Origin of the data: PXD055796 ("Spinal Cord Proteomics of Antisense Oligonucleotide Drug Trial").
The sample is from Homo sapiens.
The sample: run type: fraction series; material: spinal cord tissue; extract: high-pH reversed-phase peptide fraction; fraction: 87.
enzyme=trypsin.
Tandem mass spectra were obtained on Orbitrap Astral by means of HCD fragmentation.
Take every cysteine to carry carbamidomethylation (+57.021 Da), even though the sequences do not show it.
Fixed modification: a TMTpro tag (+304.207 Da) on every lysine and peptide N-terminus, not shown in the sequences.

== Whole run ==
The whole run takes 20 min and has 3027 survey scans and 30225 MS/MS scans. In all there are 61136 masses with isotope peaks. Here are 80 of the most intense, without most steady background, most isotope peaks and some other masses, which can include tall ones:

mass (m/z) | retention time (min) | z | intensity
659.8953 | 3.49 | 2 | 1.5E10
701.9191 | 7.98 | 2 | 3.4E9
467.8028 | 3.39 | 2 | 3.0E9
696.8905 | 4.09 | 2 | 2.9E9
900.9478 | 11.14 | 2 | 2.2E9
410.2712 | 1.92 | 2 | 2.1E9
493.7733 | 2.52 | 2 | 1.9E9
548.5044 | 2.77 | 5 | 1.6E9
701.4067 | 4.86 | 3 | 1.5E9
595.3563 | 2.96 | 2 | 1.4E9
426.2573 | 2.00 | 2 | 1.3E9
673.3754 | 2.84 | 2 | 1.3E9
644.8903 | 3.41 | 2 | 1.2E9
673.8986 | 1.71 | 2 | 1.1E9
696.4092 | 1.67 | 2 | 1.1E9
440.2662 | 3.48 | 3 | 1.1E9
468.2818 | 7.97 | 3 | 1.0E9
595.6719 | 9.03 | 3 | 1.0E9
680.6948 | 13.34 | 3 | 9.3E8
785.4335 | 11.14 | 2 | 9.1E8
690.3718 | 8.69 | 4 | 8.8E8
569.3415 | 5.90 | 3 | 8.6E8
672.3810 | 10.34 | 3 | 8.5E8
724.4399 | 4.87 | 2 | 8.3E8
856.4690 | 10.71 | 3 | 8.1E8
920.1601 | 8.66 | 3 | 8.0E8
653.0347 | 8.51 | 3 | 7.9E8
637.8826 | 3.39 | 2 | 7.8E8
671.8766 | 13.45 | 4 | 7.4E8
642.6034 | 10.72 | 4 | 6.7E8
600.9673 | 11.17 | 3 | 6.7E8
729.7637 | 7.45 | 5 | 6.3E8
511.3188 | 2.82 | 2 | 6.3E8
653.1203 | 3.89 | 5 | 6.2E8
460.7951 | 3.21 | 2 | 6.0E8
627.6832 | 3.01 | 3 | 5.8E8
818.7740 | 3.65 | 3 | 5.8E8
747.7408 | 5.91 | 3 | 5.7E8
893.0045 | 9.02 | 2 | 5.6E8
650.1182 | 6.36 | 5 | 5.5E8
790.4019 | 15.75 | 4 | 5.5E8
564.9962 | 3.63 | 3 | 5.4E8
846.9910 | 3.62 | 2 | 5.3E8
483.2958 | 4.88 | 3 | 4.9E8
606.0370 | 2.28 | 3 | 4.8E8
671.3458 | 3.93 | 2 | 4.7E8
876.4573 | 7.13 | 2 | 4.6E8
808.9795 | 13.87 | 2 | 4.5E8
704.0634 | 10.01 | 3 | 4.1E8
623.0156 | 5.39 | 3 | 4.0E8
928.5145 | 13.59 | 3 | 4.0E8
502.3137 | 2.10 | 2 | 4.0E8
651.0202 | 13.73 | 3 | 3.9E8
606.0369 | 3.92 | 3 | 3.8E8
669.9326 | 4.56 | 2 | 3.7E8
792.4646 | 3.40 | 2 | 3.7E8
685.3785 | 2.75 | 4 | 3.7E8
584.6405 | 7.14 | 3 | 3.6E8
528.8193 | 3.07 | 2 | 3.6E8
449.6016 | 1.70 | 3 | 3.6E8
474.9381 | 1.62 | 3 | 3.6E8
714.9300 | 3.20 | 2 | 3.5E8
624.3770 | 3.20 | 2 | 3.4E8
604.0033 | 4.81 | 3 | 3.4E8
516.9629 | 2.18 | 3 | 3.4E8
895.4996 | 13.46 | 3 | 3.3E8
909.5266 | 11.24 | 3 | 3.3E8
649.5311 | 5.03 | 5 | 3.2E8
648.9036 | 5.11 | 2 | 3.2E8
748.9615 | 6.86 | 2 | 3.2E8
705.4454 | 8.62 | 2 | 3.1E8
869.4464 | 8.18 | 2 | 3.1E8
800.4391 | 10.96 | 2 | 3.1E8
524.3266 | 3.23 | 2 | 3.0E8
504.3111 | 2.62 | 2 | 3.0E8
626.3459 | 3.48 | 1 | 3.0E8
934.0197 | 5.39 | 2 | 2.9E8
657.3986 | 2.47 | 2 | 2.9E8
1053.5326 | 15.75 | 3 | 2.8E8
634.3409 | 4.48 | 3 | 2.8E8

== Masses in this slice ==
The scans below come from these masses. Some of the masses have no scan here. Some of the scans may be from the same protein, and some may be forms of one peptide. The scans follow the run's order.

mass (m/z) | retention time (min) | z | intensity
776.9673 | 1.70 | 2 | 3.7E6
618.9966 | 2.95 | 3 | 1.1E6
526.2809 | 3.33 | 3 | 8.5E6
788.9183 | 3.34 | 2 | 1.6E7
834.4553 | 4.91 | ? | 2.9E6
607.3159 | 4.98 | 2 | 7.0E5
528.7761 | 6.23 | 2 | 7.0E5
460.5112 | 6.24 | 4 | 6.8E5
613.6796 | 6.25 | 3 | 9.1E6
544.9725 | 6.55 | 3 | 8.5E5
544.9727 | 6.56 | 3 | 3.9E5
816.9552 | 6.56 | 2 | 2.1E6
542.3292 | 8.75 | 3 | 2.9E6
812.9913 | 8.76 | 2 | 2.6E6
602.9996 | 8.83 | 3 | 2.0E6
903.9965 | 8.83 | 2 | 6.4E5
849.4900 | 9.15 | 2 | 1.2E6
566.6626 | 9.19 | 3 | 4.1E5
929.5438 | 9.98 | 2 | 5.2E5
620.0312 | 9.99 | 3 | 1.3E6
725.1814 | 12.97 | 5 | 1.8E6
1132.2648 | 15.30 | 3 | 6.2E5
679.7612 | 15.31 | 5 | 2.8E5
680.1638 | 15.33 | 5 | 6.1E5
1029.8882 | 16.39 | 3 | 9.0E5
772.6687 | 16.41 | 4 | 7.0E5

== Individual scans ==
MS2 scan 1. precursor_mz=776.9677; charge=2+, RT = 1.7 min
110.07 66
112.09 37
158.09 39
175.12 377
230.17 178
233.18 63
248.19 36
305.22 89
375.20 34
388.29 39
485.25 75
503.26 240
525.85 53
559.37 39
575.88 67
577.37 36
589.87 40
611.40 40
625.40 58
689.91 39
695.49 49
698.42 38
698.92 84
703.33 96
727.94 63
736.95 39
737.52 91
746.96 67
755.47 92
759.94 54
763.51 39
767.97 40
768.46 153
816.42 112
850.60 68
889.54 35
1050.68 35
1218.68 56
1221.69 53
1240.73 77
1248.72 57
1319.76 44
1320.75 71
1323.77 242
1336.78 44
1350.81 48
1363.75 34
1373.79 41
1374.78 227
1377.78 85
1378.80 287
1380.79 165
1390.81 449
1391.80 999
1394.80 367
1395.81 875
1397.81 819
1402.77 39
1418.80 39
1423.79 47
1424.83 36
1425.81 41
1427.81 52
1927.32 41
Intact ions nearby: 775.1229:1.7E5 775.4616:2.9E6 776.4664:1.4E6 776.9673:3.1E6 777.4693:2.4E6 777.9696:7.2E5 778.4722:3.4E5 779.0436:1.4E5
Peak identities:
immonium R-NH3	112.09
y1-NH3	158.09
y1	175.12
tag ion	305.22
y3	375.20
y4-H2O	485.25
y4	503.26
b4++	525.85
b5++	589.87
b7++	689.91
y6	703.33
parent-H2O++	767.97
parent-NH3++	768.46
b2	850.60
b4	1050.68
b7	1378.80
Leading candidate: LKAEQEAR (tentative); else KLAEQEAR (speculative)
The peaks leave doubt about the order of one residue pair.
Source protein: Macoilin (MACO1, Q8N5G2), if the peptide is right

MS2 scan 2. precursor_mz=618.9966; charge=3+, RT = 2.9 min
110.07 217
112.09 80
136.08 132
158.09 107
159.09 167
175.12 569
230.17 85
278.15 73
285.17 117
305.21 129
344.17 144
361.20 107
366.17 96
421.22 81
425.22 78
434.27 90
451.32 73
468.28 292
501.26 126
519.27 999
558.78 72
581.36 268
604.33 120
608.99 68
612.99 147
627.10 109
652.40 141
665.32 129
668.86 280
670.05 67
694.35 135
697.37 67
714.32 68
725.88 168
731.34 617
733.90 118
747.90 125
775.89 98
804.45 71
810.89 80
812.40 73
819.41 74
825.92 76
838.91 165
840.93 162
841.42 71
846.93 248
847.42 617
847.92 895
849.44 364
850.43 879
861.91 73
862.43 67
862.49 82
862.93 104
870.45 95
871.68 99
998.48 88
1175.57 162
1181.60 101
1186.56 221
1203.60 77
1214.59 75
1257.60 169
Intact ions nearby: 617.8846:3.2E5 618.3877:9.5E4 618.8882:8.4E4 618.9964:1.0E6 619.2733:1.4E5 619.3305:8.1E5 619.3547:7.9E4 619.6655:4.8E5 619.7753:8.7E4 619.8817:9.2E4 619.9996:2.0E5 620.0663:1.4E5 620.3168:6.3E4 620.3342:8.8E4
Peak identities:
immonium R-NH3	112.09
immonium Y	136.08
y1-NH3	158.09
immonium W	159.09
y1	175.12
int. QR	285.17
tag ion	305.21
y2-NH3	344.17
y2	361.20
y6++	366.17
b1	468.28
y4-H2O	501.26
y4	519.27
y9++	558.78
b2	581.36
parent-H2O+++	612.99
b3	652.40
b9++	668.86
y12++	694.35
b10++	697.37
y6-NH3	714.32
y6	731.34
b11++	747.90
b12++	840.93
y8-NH3	998.48
y10-NH3	1186.56
y10	1203.60
y11-NH3	1257.60
Leading candidate: YIASTQRPDGTWR (firm)
Source protein: Partner of Y14 and mago (PYM1, Q9BRP8)

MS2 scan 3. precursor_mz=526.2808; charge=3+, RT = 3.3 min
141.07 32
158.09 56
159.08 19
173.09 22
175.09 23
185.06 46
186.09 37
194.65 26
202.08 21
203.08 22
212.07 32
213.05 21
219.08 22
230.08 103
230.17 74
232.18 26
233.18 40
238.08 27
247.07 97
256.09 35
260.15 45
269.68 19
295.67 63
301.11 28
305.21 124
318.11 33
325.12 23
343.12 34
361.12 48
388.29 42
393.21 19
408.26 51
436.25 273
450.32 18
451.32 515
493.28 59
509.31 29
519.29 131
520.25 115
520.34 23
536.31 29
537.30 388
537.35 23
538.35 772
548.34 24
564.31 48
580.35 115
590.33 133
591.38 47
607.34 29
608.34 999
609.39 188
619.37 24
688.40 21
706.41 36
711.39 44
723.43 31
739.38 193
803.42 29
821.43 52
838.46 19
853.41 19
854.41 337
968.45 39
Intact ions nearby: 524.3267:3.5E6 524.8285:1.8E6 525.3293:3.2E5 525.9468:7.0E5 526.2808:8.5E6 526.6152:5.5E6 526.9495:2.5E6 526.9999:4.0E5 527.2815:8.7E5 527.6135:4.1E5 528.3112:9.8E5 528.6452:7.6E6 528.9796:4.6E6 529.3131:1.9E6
Peak identities:
int. AS-H2O	141.07
int. NA-CO	158.09
int. AS	159.08
int. TA	173.09
int. AM-CO	175.09
int. NA	186.09
int. DN-CO	202.08
int. AM	203.08
int. MD-CO	219.08
int. DN	230.08
int. MD	247.07
y2++	269.68
int. DNA	301.11
tag ion	305.21
int. AMD	318.11
int. MDN	361.12
a1	408.26
b1	436.25
y1	451.32
a2	509.31
b2-H2O	519.29
y2-H2O	520.34
b2	537.30
y2	538.35
a3	580.35
b3-H2O	590.33
y3-H2O	591.38
b3	608.34
y3	609.39
y4-NH3	706.41
a4	711.39
y4	723.43
b4	739.38
y5-NH3	821.43
y5	838.46
b5	854.41
b6	968.45
Leading candidate: MTAMDNASK (firm)
Source protein: ATP synthase F(1) complex subunit gamma, mitochondrial (ATP5F1C, P36542)

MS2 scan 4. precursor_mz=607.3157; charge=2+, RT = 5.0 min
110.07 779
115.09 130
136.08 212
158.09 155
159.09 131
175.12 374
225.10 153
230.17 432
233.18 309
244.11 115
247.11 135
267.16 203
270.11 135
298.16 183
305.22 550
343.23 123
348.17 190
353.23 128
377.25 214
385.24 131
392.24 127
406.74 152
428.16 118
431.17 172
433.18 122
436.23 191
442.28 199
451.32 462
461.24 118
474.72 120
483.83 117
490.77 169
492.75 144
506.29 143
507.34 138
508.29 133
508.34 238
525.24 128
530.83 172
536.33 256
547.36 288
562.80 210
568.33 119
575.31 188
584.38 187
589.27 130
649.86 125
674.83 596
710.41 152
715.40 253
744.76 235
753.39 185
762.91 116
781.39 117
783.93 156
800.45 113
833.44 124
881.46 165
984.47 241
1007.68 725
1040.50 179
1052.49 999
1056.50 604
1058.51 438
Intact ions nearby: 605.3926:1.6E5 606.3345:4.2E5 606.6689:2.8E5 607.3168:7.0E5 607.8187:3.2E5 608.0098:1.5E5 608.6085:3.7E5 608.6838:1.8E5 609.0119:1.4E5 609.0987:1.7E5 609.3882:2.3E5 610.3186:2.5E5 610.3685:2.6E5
Peak identities:
y1-NH3	158.09
immonium W	159.09
y1	175.12
y4	461.24
b3	753.39
b4	881.46
Leading candidate: WDFQTGR (good)
Source protein: Pyruvate dehydrogenase phosphatase regulatory subunit, mitochondrial (PDPR, Q8NCN5) (or a close relative)

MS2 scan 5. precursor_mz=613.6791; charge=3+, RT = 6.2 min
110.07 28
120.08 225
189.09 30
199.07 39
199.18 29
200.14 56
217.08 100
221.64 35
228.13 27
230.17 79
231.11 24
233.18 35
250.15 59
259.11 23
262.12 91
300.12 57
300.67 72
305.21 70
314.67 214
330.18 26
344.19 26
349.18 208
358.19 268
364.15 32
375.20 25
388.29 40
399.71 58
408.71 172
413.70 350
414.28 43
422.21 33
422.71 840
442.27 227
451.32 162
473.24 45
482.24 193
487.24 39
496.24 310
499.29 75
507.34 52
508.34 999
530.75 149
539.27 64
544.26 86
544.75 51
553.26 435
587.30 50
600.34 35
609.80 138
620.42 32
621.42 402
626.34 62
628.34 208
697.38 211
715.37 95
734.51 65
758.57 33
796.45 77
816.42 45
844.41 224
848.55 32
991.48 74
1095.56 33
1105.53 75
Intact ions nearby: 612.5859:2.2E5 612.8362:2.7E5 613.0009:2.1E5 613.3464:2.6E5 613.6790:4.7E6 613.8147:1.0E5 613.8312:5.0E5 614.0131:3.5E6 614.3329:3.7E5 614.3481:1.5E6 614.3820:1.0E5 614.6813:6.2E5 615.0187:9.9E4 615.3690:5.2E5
Peak identities:
immonium H	110.07
immonium F	120.08
int. ES-CO	189.09
int. ES-H2O	199.07
int. NL-CO	200.14
int. ES	217.08
b1++	221.64
int. NL	228.13
b2++	250.15
int. FN	262.12
tag ion	305.21
b3++	314.67
b4-H2O++	349.18
b4++	358.19
int. SEF	364.15
int. FNL	375.20
b5-H2O++	413.70
a1	414.28
b5++	422.71
b1	442.27
y1	451.32
b6-H2O++	487.24
b6++	496.24
b2	499.29
y2	508.34
b7-H2O++	544.26
b7-NH3++	544.75
b7++	553.26
a3	600.34
b8++	609.80
y3	621.42
b3	628.34
b4	715.37
y4	734.51
a5	816.42
b5	844.41
y5	848.55
b6	991.48
b7	1105.53
Leading candidate: HGESEFNLLGK (firm)
Source protein: 6-phosphofructo-2-kinase/fructose-2,6-bisphosphatase 2 (PFKFB2, O60825)

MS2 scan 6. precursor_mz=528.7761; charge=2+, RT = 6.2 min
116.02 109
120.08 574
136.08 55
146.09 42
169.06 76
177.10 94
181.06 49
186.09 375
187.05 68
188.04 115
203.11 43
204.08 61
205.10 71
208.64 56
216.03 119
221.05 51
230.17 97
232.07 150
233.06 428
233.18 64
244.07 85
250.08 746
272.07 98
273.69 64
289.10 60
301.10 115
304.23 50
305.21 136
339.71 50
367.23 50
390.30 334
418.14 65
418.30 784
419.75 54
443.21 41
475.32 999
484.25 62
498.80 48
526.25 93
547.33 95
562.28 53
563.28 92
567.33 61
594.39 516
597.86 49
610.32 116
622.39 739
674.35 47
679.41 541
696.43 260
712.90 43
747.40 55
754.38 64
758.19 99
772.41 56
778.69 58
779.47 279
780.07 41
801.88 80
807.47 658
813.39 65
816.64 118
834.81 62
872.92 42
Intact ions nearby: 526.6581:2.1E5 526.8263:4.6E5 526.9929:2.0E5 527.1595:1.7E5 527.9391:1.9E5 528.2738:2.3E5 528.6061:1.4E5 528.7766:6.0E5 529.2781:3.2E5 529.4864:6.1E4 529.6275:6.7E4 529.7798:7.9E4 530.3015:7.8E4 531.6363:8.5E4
Peak identities:
immonium F	120.08
int. GQ	186.09
y2-H2O	232.07
y2	250.08
int. QC	289.10
tag ion	305.21
a1	390.30
y4-NH3	418.14
b1	418.30
b2	475.32
a3	594.39
b3	622.39
b4	679.41
a5	779.47
b5	807.47
Leading candidate: IGFGQCA (good)
Source protein: Fumarylacetoacetase (FAH, P16930)

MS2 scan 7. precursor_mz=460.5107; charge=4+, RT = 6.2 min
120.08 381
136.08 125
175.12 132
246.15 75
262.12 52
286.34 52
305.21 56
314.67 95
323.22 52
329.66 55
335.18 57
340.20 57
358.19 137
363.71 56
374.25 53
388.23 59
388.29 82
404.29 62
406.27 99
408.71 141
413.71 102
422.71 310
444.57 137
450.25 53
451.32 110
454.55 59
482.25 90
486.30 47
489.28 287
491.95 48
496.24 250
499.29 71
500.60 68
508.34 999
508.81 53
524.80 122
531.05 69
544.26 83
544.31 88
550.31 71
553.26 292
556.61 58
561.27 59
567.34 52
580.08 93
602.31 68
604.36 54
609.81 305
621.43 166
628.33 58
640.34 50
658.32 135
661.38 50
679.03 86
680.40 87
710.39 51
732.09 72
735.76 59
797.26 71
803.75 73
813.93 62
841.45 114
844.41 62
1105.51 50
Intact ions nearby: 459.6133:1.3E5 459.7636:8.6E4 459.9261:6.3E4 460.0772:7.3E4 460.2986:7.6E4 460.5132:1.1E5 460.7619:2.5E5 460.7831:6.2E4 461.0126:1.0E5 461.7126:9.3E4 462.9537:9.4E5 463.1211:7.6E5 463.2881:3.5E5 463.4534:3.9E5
Same neutral mass as scan 5, at another charge and at about the same time. Shared peaks include scan 5's b5++, b6++, b7, b7++, b8++, y1, y2 and y3.
Peak identities:
immonium F	120.08
int. FN	262.12
tag ion	305.21
b3++	314.67
b4++	358.19
b5-H2O++	413.71
b5++	422.71
y1	451.32
b6++	496.24
b2	499.29
y2	508.34
b7-H2O++	544.26
b7++	553.26
b8++	609.81
y3	621.43
b3	628.33
b5	844.41
b7	1105.51
Leading candidate: HGESEFNLLGK (firm)
Source protein: 6-phosphofructo-2-kinase/fructose-2,6-bisphosphatase 2 (PFKFB2, O60825)

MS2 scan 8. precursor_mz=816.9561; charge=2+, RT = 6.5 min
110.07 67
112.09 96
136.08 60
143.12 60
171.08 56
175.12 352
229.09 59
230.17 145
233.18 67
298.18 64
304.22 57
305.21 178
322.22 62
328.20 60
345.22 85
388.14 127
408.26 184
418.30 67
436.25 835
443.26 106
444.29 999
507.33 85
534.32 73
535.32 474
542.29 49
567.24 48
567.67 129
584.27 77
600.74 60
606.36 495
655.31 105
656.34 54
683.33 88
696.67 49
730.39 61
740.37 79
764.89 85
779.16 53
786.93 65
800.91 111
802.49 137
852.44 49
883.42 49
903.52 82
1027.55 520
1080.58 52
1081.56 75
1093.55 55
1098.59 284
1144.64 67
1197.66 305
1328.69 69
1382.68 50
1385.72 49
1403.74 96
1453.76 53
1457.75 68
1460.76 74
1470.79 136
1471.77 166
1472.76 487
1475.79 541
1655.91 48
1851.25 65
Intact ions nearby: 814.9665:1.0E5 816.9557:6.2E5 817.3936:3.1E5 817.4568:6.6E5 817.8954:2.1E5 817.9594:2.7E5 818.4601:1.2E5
Peak identities:
immonium R-NH3	112.09
y1	175.12
int. PVT	298.18
tag ion	305.21
y3-NH3	328.20
y3	345.22
int. TGND	388.14
a1	408.26
b1	436.25
y4	444.29
a2	507.33
b2	535.32
y5-NH3	542.29
int. PVTGND	584.27
b3	606.36
y6-NH3	656.34
y7	730.39
b5	802.49
b6	903.52
y10	1027.55
y11-H2O	1080.58
y11-NH3	1081.56
y11	1098.59
y12	1197.66
b11-NH3	1328.69
Leading candidate: MVAPVTGNDVGIR (firm)
Source protein: Syntenin-1 (SDCBP, O00560)

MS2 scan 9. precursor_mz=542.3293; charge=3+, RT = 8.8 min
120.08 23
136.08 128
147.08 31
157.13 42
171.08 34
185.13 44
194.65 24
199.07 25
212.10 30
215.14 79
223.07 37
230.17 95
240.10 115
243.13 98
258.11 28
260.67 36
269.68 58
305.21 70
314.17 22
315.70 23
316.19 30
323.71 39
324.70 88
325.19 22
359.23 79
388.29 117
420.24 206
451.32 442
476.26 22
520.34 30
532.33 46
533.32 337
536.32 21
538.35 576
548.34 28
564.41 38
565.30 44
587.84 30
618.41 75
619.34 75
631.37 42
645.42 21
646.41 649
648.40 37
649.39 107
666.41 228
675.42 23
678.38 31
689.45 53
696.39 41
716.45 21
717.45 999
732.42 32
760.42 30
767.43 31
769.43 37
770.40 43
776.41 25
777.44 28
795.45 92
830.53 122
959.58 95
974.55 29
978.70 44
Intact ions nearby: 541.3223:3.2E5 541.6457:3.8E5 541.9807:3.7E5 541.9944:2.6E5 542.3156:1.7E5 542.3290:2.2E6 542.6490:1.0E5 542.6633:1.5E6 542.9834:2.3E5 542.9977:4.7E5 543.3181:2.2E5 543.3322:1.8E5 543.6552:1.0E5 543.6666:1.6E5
Peak identities:
int. LA-CO	157.13
int. LA	185.13
int. LE-CO	215.14
int. EQ-H2O	240.10
int. LE	243.13
int. EQ	258.11
y2-H2O++	260.67
y2++	269.68
tag ion	305.21
int. ALE	314.17
y3-H2O++	324.70
y3-NH3++	325.19
b1	420.24
y1	451.32
y2-H2O	520.34
b2	533.32
parent-H2O+++	536.32
y2	538.35
a3	618.41
b3	646.41
y3-H2O	648.40
y3-NH3	649.39
y3	666.41
a4	689.45
b4	717.45
y4-H2O	777.44
y4	795.45
b5	830.53
b6	959.58
Leading candidate: DLLALEQSK (firm)
Source protein: Pyruvate dehydrogenase phosphatase regulatory subunit, mitochondrial (PDPR, Q8NCN5)

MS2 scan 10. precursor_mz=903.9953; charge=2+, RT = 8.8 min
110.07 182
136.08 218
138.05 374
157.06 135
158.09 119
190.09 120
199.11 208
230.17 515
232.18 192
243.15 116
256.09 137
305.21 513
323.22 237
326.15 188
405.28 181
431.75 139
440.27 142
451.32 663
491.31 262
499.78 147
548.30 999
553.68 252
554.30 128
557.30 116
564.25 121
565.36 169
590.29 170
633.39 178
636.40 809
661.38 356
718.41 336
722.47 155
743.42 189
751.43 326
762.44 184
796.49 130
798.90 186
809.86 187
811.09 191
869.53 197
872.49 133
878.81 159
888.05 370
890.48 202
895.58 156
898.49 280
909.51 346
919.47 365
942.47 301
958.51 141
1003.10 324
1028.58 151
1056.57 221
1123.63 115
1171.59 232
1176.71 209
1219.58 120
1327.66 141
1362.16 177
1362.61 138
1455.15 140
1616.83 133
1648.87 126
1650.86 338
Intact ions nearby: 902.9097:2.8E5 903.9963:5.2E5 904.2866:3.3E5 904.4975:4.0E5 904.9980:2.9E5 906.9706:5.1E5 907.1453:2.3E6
Peak identities:
tag ion	305.21
a1	405.28
y1	451.32
b2	548.30
y2	565.36
a3	633.39
y3	636.40
b3	661.38
y4	751.43
b4	762.44
y5	898.49
b5	909.51
a6	1028.58
b6	1056.57
b7	1171.59
Leading candidate: QDITFFDANK (firm)
Source protein: Mitochondrial potassium channel ATP-binding subunit (ABCB8, Q9NUT2)

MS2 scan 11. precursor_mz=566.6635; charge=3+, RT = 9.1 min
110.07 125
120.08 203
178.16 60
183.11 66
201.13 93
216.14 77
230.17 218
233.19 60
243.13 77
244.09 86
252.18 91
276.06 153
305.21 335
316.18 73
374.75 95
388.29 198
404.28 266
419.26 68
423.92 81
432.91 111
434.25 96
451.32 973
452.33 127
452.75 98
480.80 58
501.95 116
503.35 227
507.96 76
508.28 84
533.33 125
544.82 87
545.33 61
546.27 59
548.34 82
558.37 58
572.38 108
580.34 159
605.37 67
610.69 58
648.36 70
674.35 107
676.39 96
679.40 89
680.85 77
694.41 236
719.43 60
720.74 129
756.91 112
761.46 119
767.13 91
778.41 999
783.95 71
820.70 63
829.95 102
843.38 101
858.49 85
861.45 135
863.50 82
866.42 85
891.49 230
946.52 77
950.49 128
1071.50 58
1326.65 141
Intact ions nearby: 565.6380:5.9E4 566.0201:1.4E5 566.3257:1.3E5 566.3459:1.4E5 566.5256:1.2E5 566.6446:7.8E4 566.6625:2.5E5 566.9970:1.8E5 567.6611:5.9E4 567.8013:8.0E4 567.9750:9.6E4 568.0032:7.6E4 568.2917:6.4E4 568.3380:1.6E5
Peak identities:
tag ion	305.21
b1	404.28
y1	451.32
b2	503.35
y2-NH3	548.34
y3-H2O	676.39
y3	694.41
b4	778.41
a5	863.50
b5	891.49
Leading candidate: VVCDLIENK (firm)
Source protein: Unconventional myosin-If (MYO1F, O00160)

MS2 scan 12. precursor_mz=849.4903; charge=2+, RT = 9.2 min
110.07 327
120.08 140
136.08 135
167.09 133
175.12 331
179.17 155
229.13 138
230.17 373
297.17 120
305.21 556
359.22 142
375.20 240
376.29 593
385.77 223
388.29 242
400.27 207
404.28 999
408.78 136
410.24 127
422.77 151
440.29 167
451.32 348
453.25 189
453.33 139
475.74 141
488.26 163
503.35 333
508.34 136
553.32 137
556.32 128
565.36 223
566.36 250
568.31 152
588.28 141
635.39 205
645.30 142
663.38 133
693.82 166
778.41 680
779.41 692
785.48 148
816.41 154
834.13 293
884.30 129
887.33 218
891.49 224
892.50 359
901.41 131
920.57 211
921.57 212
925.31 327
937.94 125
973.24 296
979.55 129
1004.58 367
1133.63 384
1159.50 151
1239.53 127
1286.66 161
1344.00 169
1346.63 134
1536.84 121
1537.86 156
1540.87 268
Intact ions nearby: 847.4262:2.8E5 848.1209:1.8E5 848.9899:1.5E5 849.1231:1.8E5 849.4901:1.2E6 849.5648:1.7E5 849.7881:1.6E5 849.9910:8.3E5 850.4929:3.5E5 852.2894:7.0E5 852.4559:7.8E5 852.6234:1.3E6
The same neutral mass as scan 11, at another charge and at about the same time. The peaks in common include scan 11's b1, b2, b4, b5 and y1.
Peak identities:
tag ion	305.21
a1	376.29
b1	404.28
y1	451.32
b2	503.35
y2	565.36
a3	635.39
b3	663.38
b4	778.41
b5	891.49
y5	920.57
y5 isotope	921.57
b6	1004.58
b7	1133.63
Leading candidate: VVCDLIENK (firm)
Source protein: Unconventional myosin-If (MYO1F, O00160)

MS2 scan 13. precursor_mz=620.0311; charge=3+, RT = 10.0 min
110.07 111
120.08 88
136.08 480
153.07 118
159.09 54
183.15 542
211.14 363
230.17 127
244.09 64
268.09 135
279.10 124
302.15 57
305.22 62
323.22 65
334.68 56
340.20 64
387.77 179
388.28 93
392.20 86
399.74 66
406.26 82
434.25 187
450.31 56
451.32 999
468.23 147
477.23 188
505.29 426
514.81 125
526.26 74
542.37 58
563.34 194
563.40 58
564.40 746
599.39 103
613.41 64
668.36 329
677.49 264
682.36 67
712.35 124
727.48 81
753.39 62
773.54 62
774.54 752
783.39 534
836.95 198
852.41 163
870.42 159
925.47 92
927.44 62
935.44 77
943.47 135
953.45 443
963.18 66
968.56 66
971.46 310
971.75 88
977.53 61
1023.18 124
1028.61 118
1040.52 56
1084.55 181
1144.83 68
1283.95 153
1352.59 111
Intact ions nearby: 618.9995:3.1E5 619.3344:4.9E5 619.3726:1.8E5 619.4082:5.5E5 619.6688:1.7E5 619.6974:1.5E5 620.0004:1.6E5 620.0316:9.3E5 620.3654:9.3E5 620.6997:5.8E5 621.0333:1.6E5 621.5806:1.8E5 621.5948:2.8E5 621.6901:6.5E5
Peak identities:
immonium Y	136.08
int. LP-CO	183.15
int. LP	211.14
int. YD	279.10
tag ion	305.22
y4++	387.77
a1	406.26
b1	434.25
y1	451.32
b2	505.29
y2	564.40
b3	668.36
y3	677.49
y4	774.54
b4	783.39
b5-H2O	852.41
b5	870.42
a6	943.47
b6-H2O	953.45
b6	971.46
b7	1084.55
Leading candidate: EAYDSTLPLIK (firm)
Source protein: Serine/threonine-protein kinase MRCK alpha (CDC42BPA, Q5VT25)

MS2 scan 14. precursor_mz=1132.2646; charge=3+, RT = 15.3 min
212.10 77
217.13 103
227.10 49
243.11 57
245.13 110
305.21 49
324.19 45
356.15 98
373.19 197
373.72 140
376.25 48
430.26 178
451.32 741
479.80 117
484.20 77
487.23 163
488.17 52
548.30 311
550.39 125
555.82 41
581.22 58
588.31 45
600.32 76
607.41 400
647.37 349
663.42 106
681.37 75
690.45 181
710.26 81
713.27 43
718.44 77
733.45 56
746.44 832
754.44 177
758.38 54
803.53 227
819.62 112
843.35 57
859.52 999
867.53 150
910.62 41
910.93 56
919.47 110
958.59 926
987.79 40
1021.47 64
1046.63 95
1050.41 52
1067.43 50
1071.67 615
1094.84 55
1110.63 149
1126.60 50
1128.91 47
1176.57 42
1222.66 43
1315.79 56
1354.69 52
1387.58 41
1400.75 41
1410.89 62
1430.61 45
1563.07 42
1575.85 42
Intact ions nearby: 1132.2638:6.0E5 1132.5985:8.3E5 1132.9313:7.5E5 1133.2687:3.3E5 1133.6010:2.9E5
Peak identities:
int. NP	212.10
int. PF-CO	217.13
int. PE	227.10
int. QN	243.11
int. PF	245.13
tag ion	305.21
int. PEE	356.15
int. PFQ	373.19
b1	376.25
y1	451.32
int. PEEQ	484.20
int. PFQN	487.23
int. DEGW	488.17
b3	548.30
y2	550.39
y7++	555.82
y3	607.41
b4	647.37
y4-CH4SO	690.45
a5	718.44
b5	746.44
y4	754.44
y5-CH4SO	803.53
b6	859.52
y5	867.53
y13-NH3++	910.93
b7	958.59
y7-CH4SO	1046.63
b8	1071.67
y7	1110.63
parent-NH3+++	1126.60
b10	1315.79
y9	1354.69
Leading candidate: AGDVVLVIPFQNPEEQDEGWLM[Oxidation]GVK (firm)
Source protein: Myc box-dependent-interacting protein 1 (BIN1, O00499)

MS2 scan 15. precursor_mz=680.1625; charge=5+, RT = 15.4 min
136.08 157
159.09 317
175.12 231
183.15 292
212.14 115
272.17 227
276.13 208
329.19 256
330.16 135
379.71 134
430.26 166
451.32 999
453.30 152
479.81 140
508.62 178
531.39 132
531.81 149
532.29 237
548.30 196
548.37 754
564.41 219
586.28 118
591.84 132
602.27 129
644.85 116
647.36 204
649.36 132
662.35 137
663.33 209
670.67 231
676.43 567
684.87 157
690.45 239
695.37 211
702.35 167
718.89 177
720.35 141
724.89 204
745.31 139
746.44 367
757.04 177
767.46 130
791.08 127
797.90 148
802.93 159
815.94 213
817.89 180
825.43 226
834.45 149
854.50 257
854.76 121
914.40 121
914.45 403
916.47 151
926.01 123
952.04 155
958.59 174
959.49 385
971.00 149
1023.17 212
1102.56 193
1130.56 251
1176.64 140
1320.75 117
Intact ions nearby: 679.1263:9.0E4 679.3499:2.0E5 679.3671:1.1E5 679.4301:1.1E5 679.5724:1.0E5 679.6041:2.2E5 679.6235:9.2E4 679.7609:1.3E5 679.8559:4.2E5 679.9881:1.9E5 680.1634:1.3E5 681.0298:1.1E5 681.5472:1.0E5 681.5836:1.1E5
Peak identities:
immonium W	159.09
y1	451.32
b3	548.30
b4	647.36
y4-CH4SO	690.45
b5	746.44
y11-NH3++	797.90
b7	958.59
Leading candidate: AGDVVLVIPFQNPEEQDEGWLM[Oxidation]GVK isolated at M+2 (tentative); else AGDVVLVIP[Oxidation]FQNPEEQDEGWLMGVK isolated at M+2 (speculative); else AGDVVLVIPFQNP[Oxidation]EEQDEGWLMGVK isolated at M+2 (speculative)
Localization is not certain.
Source protein: Myc box-dependent-interacting protein 1 (BIN1, O00499), if the peptide is right

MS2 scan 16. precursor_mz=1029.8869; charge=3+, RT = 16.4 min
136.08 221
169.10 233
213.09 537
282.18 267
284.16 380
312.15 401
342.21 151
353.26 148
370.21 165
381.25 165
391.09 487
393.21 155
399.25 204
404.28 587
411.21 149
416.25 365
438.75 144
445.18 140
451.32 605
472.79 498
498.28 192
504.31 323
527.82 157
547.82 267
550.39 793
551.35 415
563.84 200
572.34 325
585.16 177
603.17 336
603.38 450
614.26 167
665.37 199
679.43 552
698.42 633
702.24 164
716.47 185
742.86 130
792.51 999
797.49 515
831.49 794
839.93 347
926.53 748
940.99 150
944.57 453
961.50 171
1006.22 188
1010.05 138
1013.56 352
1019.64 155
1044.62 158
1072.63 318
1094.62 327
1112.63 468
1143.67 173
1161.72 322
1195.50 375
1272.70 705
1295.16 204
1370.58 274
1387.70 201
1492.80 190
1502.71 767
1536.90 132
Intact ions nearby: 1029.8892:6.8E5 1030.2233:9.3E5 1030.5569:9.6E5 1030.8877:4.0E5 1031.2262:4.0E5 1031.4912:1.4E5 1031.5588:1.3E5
Peak identities:
int. PDV	312.15
int. IAAN	370.21
int. CDD	391.09
b1	404.28
y1	451.32
y2	550.39
b2	551.35
y3	679.43
b3	698.42
y4	792.51
b4	797.49
b5	926.53
b6	1013.56
y6	1019.64
b7-H2O	1094.62
b7	1112.63
y8	1161.72
b9	1387.70
b10	1502.71
Leading candidate: VFFVESVCDDPDVIAANILEVK (firm)
Source protein: 6-phosphofructo-2-kinase/fructose-2,6-bisphosphatase 2 (PFKFB2, O60825)

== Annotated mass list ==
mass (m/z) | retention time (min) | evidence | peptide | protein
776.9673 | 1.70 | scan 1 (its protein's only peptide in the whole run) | LKAEQEAR (uncertain) | MACO1, if the peptide is right (rests on one peptide)
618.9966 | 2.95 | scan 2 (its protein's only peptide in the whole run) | YIASTQRPDGTWR | PYM1 (rests on one peptide)
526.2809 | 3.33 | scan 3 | MTAMDNASK | ATP5F1C
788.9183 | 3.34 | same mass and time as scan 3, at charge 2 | MTAMDNASK | ATP5F1C
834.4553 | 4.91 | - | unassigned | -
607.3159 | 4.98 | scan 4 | WDFQTGR | PDPR (or a close relative)
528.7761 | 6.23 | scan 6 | IGFGQCA | FAH
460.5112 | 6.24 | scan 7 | HGESEFNLLGK | PFKFB2
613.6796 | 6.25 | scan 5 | HGESEFNLLGK | PFKFB2
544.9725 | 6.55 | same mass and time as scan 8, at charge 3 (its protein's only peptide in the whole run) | MVAPVTGNDVGIR | SDCBP (rests on one peptide)
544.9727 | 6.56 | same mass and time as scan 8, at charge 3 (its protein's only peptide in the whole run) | MVAPVTGNDVGIR | SDCBP (rests on one peptide)
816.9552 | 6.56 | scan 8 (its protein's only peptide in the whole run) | MVAPVTGNDVGIR | SDCBP (rests on one peptide)
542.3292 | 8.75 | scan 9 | DLLALEQSK | PDPR
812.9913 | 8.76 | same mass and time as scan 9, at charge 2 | DLLALEQSK | PDPR
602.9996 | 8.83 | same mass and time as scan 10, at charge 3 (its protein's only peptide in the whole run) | QDITFFDANK | ABCB8 (rests on one peptide)
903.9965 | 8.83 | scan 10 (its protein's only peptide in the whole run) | QDITFFDANK | ABCB8 (rests on one peptide)
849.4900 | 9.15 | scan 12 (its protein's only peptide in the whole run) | VVCDLIENK | MYO1F (rests on one peptide)
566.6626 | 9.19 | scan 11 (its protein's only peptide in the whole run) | VVCDLIENK | MYO1F (rests on one peptide)
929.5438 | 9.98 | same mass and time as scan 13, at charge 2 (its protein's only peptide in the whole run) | EAYDSTLPLIK | CDC42BPA (rests on one peptide)
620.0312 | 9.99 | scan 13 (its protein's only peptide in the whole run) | EAYDSTLPLIK | CDC42BPA (rests on one peptide)
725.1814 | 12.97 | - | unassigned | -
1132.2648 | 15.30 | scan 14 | AGDVVLVIPFQNPEEQDEGWLM[Oxidation]GVK | BIN1
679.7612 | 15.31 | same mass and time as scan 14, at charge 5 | AGDVVLVIPFQNPEEQDEGWLM[Oxidation]GVK | BIN1
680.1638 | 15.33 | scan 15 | AGDVVLVIPFQNPEEQDEGWLM[Oxidation]GVK isolated at M+2 (only a guess) | BIN1, if the peptide is right
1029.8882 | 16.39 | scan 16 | VFFVESVCDDPDVIAANILEVK | PFKFB2
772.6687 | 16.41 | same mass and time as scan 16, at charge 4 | VFFVESVCDDPDVIAANILEVK | PFKFB2

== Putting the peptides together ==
- Scans 4 and 9: 2 peptides of Pyruvate dehydrogenase phosphatase regulatory subunit, mitochondrial (PDPR, Q8NCN5). These scans cover residues 449-455 and 491-499 of its 879 residues. 1 of the peptides could also come from a close relative.
- Scans 5, 7 and 16: 2 peptides of 6-phosphofructo-2-kinase/fructose-2,6-bisphosphatase 2 (PFKFB2, O60825). These scans cover residues 151-172 and 257-267 of its 505 residues.